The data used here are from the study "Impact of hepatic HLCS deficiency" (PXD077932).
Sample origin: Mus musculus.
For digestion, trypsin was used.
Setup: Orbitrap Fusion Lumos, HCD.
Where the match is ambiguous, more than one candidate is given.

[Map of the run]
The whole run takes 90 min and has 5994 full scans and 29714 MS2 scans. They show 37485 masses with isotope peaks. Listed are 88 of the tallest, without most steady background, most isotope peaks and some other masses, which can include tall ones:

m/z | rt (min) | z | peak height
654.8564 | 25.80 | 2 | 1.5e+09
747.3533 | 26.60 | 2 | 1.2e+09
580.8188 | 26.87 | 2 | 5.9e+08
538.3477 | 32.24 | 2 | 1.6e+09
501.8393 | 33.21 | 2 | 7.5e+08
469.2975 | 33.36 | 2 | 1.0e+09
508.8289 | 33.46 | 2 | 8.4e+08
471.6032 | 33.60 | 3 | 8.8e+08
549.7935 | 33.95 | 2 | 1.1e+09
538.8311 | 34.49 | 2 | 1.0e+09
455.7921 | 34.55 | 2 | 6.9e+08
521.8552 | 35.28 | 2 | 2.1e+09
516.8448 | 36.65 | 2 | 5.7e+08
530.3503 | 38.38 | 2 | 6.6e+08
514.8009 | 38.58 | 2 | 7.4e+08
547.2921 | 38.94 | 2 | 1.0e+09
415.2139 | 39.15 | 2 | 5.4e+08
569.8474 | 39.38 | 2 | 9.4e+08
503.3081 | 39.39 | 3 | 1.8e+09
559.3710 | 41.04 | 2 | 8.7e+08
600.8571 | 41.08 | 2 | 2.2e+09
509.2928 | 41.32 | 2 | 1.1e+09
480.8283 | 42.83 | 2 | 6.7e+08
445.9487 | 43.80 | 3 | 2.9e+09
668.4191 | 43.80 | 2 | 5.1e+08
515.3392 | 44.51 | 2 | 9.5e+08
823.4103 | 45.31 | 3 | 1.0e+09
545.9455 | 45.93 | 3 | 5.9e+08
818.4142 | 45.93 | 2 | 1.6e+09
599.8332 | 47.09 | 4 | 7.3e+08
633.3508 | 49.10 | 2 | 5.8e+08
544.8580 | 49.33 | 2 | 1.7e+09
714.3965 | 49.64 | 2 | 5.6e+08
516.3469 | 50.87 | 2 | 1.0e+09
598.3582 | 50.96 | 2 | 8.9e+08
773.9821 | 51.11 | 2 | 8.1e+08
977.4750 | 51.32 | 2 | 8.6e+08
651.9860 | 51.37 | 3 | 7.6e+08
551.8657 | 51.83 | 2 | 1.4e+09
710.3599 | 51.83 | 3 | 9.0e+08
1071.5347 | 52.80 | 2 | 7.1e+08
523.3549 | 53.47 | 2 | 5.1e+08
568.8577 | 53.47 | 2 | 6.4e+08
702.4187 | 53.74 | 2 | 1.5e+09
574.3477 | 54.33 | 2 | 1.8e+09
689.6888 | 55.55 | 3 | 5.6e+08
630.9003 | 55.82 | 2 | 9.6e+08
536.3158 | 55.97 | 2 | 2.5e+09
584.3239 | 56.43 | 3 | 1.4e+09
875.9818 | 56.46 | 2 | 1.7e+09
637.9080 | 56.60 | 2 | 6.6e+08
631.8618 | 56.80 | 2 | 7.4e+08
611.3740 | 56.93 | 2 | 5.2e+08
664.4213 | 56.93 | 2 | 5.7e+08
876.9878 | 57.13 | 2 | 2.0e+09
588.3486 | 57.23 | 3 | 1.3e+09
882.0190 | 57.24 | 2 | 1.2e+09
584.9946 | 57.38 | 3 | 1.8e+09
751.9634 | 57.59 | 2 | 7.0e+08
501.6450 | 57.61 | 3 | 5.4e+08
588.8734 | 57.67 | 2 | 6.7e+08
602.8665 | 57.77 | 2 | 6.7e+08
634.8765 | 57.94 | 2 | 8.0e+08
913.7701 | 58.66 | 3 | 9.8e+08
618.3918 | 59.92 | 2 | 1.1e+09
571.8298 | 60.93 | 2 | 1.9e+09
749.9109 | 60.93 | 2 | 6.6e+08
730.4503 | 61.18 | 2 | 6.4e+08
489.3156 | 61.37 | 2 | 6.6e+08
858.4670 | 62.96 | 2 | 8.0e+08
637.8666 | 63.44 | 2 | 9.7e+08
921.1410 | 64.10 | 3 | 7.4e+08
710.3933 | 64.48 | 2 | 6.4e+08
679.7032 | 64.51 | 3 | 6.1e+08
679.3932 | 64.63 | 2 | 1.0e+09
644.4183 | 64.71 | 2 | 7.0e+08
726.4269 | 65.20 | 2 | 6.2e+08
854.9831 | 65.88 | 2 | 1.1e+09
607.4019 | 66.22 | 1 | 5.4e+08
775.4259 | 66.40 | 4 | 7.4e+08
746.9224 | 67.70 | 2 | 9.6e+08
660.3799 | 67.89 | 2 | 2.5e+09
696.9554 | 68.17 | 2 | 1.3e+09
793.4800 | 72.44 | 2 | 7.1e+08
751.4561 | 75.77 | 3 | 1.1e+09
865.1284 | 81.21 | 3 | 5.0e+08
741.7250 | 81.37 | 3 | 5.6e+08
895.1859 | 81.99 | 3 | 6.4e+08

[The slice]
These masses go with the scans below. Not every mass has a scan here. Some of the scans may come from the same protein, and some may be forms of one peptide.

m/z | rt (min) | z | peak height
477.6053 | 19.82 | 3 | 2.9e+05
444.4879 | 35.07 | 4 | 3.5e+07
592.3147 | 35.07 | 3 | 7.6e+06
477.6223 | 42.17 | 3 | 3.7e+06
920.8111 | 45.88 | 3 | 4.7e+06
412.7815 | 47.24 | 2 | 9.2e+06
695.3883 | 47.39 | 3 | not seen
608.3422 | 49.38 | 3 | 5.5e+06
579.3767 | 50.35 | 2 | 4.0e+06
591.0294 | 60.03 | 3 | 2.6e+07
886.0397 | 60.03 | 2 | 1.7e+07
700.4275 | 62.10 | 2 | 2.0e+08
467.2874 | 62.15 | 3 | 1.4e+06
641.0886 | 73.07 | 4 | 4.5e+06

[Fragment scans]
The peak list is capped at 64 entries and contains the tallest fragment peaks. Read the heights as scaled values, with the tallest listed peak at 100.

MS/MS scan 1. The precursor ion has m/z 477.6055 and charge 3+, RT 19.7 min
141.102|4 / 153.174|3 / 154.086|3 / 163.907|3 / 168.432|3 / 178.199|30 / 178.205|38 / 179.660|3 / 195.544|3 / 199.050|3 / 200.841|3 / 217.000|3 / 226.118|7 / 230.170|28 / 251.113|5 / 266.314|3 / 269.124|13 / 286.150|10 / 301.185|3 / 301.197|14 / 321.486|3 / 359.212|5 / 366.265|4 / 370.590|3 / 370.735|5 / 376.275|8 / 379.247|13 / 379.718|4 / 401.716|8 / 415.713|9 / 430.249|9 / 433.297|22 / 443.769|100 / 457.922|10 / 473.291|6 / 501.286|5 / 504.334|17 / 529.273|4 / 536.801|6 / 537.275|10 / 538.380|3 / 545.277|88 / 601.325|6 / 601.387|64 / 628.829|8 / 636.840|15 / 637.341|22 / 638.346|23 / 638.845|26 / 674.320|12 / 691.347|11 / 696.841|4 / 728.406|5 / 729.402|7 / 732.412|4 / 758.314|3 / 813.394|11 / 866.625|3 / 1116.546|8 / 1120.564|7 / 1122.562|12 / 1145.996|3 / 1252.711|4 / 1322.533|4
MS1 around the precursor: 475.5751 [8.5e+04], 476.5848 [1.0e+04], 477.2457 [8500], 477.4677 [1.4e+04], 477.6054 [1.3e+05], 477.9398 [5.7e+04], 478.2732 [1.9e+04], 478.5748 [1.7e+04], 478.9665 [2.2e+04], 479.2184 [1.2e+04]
ID: (tmt)-EADERPAGK(tmt)
P(correct): 0.99
Ions assigned:
ion	m/z
int PAG	226.12
tag ion	230.17
int ER	286.15
y4++	301.20
b1	359.21
y5-NH3++	370.74
y1	376.28
y5++	379.25
b5++	415.71
b2	430.25
y2	433.30
y6++	443.77
y7++	501.29
y3	504.33
y8++	536.80
b3	545.28
y4	601.39
b4	674.32
b5-NH3	813.39

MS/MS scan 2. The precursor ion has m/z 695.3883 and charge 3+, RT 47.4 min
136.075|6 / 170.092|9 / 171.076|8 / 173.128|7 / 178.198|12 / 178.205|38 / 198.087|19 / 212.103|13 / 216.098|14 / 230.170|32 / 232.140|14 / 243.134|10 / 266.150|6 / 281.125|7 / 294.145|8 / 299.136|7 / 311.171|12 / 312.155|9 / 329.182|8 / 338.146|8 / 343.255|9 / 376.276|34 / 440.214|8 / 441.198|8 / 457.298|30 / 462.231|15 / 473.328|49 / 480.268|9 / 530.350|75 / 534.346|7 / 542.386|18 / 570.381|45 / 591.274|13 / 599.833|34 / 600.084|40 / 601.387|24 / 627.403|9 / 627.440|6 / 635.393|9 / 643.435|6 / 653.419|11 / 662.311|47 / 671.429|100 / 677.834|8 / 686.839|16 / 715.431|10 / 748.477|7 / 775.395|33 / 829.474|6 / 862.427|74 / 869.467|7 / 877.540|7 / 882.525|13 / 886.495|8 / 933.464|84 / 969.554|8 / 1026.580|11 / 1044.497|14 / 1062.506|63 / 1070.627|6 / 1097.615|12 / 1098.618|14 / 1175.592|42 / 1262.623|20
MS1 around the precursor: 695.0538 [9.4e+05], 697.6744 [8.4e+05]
ID: (tmt)-LNITPNSGATGNNAGPK(tmt)
P(correct): 0.99
Ions assigned:
ion	m/z
int SGA-H2O	198.09
int SGA	216.10
tag ion	230.17
int PNS-H2O	281.13
int PNS	299.14
int NIT-H2O	311.17
int NIT	329.18
b1	343.26
y1	376.28
b2	457.30
y2	473.33
y3	530.35
a3	542.39
b3	570.38
y4	601.39
a4	643.44
b4-H2O	653.42
b4	671.43
y5	715.43
y6	829.47
y7-NH3	869.47
b6	882.53
y7	886.50
b7	969.55
b8	1026.58
b9	1097.62
b9 isotope	1098.62

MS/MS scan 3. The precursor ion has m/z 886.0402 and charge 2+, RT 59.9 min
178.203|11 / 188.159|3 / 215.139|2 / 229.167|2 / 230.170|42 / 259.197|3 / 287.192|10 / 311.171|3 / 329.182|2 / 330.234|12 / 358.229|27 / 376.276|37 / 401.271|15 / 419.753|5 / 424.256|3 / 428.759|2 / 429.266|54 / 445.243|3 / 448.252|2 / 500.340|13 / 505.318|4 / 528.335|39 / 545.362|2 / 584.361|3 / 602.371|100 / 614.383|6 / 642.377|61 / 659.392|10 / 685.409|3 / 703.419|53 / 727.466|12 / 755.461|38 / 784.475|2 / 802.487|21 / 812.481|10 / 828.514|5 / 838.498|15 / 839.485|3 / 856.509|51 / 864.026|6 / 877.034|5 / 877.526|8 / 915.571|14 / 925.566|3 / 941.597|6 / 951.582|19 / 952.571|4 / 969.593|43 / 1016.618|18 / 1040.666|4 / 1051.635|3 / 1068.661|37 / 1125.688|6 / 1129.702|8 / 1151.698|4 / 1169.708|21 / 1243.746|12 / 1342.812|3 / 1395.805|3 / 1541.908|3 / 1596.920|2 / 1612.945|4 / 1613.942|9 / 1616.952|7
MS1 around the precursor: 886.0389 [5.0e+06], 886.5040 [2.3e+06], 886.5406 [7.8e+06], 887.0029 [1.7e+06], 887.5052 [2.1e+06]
ID: (tmt)-GAAVNLTLVTPEK(tmt)
P(correct): 0.99
Ions assigned:
ion	m/z
int LT	215.14
tag ion	230.17
a1	259.20
b1	287.19
int NLT-H2O	311.17
int NLT	329.18
a2	330.23
b2	358.23
y1	376.28
a3	401.27
b3	429.27
a4	500.34
y2	505.32
b4	528.34
y3-H2O	584.36
y3	602.37
a5	614.38
b5	642.38
y4-H2O	685.41
y4	703.42
a6	727.47
b6	755.46
y5-H2O	784.48
y5	802.49
a7	828.51
b7-H2O	838.50
b7-NH3	839.49
b7	856.51
prec-H2O++	877.03
prec-NH3++	877.53
y6	915.57
a8	941.60
b8-H2O	951.58
b8-NH3	952.57
b8	969.59
y7	1016.62
a9	1040.67
b9-NH3	1051.64
b9	1068.66
y8	1129.70
b10-H2O	1151.70
b10	1169.71
y9	1243.75
y10	1342.81
b12	1395.81

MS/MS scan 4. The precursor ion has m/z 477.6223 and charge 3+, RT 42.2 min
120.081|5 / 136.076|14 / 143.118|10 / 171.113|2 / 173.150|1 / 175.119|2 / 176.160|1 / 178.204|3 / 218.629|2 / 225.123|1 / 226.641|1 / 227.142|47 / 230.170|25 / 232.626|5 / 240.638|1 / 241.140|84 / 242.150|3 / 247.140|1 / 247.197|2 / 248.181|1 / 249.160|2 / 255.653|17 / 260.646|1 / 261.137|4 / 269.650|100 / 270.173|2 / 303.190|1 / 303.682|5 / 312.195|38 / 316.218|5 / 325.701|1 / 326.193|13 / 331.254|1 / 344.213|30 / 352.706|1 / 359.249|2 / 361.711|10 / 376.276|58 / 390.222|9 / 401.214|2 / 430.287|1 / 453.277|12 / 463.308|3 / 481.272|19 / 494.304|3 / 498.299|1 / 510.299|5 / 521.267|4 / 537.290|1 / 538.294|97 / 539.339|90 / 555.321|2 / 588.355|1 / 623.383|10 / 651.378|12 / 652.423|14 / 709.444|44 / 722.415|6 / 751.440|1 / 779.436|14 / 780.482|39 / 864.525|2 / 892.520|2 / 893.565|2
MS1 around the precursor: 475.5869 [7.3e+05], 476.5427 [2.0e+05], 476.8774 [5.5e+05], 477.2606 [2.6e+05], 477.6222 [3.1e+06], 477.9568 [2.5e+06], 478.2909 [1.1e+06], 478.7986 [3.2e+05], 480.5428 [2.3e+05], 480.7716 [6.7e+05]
ID: (tmt)-NHGIAGLYK(tmt)
P(correct): 0.99
Ions assigned:
ion	m/z
immonium Y	136.08
int GI-CO	143.12
int GI	171.11
tag ion	230.17
b2-NH3++	232.63
b2++	241.14
int GIA	242.15
b3-H2O++	260.65
b3-NH3++	261.14
b3++	269.65
y2++	270.17
a1	316.22
b4++	326.19
b1	344.21
b5-H2O++	352.71
y1-NH3	359.25
b5++	361.71
y1	376.28
b6++	390.22
a2	453.28
b2	481.27
a3	510.30
b3-NH3	521.27
b3	538.29
y2	539.34
a4	623.38
b4	651.38
y3	652.42
y4	709.44
b5	722.42
a6	751.44
b6	779.44
y5	780.48
a7	864.53
b7	892.52
y6	893.57

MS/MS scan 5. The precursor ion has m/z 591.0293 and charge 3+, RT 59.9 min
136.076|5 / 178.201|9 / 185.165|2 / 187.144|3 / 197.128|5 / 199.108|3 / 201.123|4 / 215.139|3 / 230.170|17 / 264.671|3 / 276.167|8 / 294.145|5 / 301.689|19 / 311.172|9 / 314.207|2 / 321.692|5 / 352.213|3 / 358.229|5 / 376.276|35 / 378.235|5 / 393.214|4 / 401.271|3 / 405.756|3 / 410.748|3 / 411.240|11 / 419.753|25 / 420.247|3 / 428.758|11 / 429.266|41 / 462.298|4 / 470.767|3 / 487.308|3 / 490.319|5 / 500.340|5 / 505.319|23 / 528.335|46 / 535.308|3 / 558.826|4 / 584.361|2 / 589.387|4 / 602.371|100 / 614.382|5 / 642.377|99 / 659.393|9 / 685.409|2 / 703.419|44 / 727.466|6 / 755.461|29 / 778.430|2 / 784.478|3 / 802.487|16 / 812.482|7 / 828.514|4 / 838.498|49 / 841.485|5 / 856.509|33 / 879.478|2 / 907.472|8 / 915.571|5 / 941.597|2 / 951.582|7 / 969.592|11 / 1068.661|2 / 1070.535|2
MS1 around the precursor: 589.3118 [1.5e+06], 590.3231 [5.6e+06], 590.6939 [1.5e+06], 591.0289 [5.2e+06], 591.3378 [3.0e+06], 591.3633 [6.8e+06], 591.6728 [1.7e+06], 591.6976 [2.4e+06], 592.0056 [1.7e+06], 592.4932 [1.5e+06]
Same neutral mass as scan 3, at another charge and at about the same time. Recurring here: that scan's b8, b9, y1, y2, y3, y4, y5 and y6.
ID: (tmt)-GAAVNLTLVTPEK(tmt)
P(correct): 0.99
Ions assigned:
ion	m/z
int LT-CO	187.14
int LT-H2O	197.13
int TP	199.11
int VT	201.12
int LT	215.14
tag ion	230.17
y3++	301.69
int TLV	314.21
y4++	352.21
b2	358.23
y1	376.28
a3	401.27
b3	429.27
y2-H2O	487.31
a4	500.34
y2	505.32
b4	528.34
y3-H2O	584.36
y3	602.37
a5	614.38
b5	642.38
y4-H2O	685.41
y4	703.42
a6	727.47
b6	755.46
y5-H2O	784.48
y5	802.49
a7	828.51
b7-H2O	838.50
b7	856.51
y6	915.57
a8	941.60
b8-H2O	951.58
b8	969.59
b9	1068.66

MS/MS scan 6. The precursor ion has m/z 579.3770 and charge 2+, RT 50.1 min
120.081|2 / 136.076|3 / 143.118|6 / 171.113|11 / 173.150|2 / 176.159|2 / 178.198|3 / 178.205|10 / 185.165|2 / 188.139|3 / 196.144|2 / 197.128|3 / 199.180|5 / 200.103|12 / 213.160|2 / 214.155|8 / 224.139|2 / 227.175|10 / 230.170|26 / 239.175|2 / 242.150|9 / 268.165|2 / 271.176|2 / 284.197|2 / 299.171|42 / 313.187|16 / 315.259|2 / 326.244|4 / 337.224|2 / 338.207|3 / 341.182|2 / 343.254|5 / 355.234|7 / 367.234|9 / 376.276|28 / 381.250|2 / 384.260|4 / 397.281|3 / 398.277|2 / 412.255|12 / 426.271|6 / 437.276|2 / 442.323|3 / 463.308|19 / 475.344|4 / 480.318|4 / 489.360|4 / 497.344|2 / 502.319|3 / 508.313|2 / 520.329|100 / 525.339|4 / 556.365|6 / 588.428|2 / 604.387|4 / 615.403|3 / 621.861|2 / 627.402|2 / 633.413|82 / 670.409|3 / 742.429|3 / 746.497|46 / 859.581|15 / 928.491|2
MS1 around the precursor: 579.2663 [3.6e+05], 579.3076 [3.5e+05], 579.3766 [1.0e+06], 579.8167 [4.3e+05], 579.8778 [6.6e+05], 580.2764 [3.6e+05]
ID: VAQLLIGSK(tmt)
P(correct): 0.99
Ions assigned:
ion	m/z
a2	143.12
b2	171.11
int LL-CO	199.18
int AQ	200.10
int QL-CO	214.16
int LL	227.18
tag ion	230.17
int QL	242.15
a3	271.18
int LIG	284.20
b3	299.17
int AQL	313.19
int QLL	355.23
y1	376.28
a4	384.26
int LLIG	397.28
b4	412.26
int AQLL	426.27
y2	463.31
a5	497.34
y3-H2O	502.32
b5-NH3	508.31
y3	520.33
b5	525.34
y4-H2O	615.40
y4	633.41
y5	746.50
y6	859.58

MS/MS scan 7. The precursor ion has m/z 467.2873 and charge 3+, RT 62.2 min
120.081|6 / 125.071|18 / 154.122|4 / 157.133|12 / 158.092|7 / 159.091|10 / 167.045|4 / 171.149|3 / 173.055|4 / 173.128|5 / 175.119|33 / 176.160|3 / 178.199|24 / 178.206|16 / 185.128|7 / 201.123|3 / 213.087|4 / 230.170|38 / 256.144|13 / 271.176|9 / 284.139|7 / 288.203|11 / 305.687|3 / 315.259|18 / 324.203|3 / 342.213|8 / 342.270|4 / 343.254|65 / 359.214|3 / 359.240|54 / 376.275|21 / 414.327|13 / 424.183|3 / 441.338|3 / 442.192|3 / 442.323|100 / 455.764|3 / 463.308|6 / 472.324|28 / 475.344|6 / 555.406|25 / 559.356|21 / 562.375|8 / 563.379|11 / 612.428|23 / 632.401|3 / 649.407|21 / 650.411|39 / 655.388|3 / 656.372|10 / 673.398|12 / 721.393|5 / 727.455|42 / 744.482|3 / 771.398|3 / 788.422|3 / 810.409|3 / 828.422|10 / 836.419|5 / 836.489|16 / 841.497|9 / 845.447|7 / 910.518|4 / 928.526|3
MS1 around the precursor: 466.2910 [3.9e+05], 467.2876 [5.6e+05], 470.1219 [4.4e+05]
ID: (tmt)-LVLGDNSLAIR
P(correct): 0.99
Ions assigned:
ion	m/z
int LA-CO	157.13
y1-NH3	158.09
int GD	173.06
int SL-CO	173.13
y1	175.12
int LA	185.13
int SL	201.12
tag ion	230.17
y2-NH3	271.18
y2	288.20
a1	315.26
y3-NH3	342.21
b1	343.25
y3	359.24
a2	414.33
b2	442.32
y4	472.32
b3	555.41
y5	559.36
b4	612.43
y6-H2O	655.39
y6-NH3	656.37
y6	673.40
b5	727.46
y7-NH3	771.40
y7	788.42
y8-NH3	828.42
b6	841.50
y8	845.45
b7-H2O	910.52
b7	928.53

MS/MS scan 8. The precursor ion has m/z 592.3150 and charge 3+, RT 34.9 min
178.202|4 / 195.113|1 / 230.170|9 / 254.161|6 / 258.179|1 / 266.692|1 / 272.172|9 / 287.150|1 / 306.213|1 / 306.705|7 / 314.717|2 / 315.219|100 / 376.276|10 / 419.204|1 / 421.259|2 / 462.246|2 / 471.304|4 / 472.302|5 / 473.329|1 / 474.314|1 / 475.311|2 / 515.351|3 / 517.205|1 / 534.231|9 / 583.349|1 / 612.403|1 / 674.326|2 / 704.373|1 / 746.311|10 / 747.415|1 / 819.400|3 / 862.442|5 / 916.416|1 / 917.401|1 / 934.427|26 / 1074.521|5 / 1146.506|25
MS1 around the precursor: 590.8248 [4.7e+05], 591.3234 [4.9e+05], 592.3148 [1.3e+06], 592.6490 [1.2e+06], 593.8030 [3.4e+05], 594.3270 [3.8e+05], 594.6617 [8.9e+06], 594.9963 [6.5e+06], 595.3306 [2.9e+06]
ID: LTADFRDDPDPRK(tmt)
P(correct): 0.99
Ions assigned:
ion	m/z
tag ion	230.17
int PR	254.16
a3	258.18
y2++	266.69
y3-NH3++	306.71
y3++	315.22
y1	376.28
int DFR	419.20
y5++	421.26
y2-NH3	515.35
int DFRD	534.23
y3-NH3	612.40
b6	704.37
b7	819.40
b8-H2O	916.42
b8-NH3	917.40
b8	934.43
b10	1146.51

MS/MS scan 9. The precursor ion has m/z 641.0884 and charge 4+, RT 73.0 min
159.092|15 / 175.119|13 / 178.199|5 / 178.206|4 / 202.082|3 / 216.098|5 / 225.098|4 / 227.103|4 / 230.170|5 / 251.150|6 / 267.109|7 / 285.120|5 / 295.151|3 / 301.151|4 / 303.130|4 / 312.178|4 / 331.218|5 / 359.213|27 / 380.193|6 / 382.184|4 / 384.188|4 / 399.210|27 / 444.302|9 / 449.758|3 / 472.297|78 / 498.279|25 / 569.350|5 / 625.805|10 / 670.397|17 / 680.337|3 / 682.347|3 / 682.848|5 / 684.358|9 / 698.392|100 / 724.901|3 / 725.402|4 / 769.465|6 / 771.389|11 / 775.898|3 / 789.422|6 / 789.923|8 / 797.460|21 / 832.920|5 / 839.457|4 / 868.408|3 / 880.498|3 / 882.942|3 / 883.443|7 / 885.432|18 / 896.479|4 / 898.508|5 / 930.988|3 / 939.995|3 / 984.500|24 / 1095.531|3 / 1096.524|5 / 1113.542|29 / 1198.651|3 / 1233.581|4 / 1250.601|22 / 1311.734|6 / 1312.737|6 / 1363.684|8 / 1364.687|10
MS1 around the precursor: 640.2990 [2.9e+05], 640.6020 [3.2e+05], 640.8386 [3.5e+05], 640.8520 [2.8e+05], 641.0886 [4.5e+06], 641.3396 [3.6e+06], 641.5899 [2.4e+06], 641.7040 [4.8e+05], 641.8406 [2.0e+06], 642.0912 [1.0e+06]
ID: (tmt)-ELPEVTNSVLHEVNSWVSHR
P(correct): 0.99
Ions assigned:
ion	m/z
immonium W	159.09
y1	175.12
int NS	202.08
int TN	216.10
int SH	225.10
int PE	227.10
tag ion	230.17
int LH	251.15
int HE	267.11
int TNS-H2O	285.12
y2-NH3	295.15
int NSV	301.15
int TNS	303.13
y2	312.18
a1	331.22
b1	359.21
int LHE	380.19
y3-NH3	382.18
y3	399.21
a2	444.30
b2	472.30
y4	498.28
b3	569.35
y10++	625.81
a4	670.40
y11++	682.35
y11++ isotope	682.85
y5	684.36
b4	698.39
b11++	724.90
b11++ isotope	725.40
a5	769.47
y6	771.39
b12++	789.42
b12++ isotope	789.92
b5	797.46
y7-NH3	868.41
b6-H2O	880.50
y15++	882.94
y15++ isotope	883.44
y7	885.43
b6	898.51
b15-NH3++	930.99
y8	984.50
y9-H2O	1095.53
y9-NH3	1096.52
y9	1113.54
b9	1198.65
y10-NH3	1233.58
y10	1250.60
b10	1311.73
b10 isotope	1312.74
y11	1363.68
y11 isotope	1364.69

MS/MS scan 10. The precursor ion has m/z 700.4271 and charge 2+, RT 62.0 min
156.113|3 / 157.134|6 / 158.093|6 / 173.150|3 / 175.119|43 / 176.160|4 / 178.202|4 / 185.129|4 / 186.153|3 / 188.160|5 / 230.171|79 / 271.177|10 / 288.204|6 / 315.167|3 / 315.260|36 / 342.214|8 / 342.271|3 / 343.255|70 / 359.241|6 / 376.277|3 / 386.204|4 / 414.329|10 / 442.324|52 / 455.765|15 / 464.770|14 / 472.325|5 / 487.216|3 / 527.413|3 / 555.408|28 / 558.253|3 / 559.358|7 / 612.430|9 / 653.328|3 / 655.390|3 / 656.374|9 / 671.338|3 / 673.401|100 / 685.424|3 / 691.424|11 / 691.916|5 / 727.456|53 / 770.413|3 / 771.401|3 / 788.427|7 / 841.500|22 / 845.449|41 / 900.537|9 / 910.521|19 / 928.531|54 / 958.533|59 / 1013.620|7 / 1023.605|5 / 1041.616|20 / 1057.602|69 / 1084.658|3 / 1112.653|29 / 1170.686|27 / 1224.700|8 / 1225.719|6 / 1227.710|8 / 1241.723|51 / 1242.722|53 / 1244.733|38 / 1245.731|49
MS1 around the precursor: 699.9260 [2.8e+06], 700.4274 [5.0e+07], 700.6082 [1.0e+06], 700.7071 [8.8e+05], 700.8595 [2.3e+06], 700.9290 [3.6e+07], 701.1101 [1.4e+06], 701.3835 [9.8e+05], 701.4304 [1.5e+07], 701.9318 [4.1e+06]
The same neutral mass as scan 7, at another charge and at about the same time. The peaks in common include that scan's y1, y2, y3, y4, y5, y6, y7 and y8.
ID: (tmt)-LVLGDNSLAIR
P(correct): 0.99
Ions assigned:
ion	m/z
int LA-CO	157.13
y1-NH3	158.09
y1	175.12
int LA	185.13
tag ion	230.17
y2-NH3	271.18
y2	288.20
int NSL	315.17
a1	315.26
y3-NH3	342.21
b1	343.26
y3	359.24
y7-NH3++	386.20
a2	414.33
b2	442.32
y4	472.33
a3	527.41
b3	555.41
y5	559.36
b4	612.43
y6-H2O	655.39
y6-NH3	656.37
y6	673.40
prec-H2O++	691.42
prec-NH3++	691.92
b5	727.46
y7-H2O	770.41
y7-NH3	771.40
y7	788.43
b6	841.50
y8	845.45
a7	900.54
b7-H2O	910.52
b7	928.53
y9	958.53
a8	1013.62
b8-H2O	1023.61
b8	1041.62
y10	1057.60
a9	1084.66
b9	1112.65

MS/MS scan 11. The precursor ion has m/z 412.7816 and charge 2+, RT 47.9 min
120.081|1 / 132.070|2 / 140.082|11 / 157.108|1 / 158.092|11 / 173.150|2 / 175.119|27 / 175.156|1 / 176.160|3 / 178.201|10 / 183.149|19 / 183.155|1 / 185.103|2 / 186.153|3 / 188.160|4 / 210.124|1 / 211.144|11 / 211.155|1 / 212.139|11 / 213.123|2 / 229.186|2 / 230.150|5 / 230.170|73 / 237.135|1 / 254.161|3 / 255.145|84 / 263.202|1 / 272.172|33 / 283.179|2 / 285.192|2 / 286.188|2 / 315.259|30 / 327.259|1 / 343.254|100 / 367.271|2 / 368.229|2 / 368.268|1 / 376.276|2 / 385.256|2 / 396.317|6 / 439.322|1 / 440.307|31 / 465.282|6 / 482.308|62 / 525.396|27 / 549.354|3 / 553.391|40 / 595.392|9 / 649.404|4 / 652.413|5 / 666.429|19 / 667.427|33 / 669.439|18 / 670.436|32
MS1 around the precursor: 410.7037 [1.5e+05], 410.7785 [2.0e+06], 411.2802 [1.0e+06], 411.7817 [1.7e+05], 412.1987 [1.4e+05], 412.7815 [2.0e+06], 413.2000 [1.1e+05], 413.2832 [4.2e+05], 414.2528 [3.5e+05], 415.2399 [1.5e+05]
ID: unknown

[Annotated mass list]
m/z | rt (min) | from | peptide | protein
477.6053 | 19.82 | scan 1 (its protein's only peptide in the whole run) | (tmt)-EADERPAGK(tmt) | Myof (rests on one peptide)
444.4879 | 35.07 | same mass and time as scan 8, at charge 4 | LTADFRDDPDPRK(tmt) | Got1
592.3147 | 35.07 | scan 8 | LTADFRDDPDPRK(tmt) | Got1
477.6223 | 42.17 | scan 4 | (tmt)-NHGIAGLYK(tmt) | Slc25a22
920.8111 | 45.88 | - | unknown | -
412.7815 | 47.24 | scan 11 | unknown | -
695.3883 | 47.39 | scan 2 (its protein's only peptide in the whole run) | (tmt)-LNITPNSGATGNNAGPK(tmt) | Ndrg1 (rests on one peptide)
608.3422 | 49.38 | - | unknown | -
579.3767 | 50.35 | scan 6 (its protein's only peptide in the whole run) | VAQLLIGSK(tmt) | Gsdmd (rests on one peptide)
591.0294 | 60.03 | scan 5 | (tmt)-GAAVNLTLVTPEK(tmt) | Slc25a22 (or a close relative)
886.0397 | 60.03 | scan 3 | (tmt)-GAAVNLTLVTPEK(tmt) | Slc25a22 (or a close relative)
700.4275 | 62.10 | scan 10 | (tmt)-LVLGDNSLAIR | Got1
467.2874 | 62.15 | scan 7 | (tmt)-LVLGDNSLAIR | Got1
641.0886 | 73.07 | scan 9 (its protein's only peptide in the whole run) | (tmt)-ELPEVTNSVLHEVNSWVSHR | Mgll (rests on one peptide)

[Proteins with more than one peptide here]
- Scans 3, 4 and 5: 2 peptides of Mitochondrial glutamate carrier 1 (Slc25a22, Q9D6M3). These scans cover residues 68-80 and 180-188 of its 323 residues. 1 of the peptides could also come from a close relative.
- Scans 7, 8 and 10: 2 peptides of Aspartate aminotransferase, cytoplasmic (Got1, P05201). These scans cover residues 21-33 and 87-97 of its 413 residues.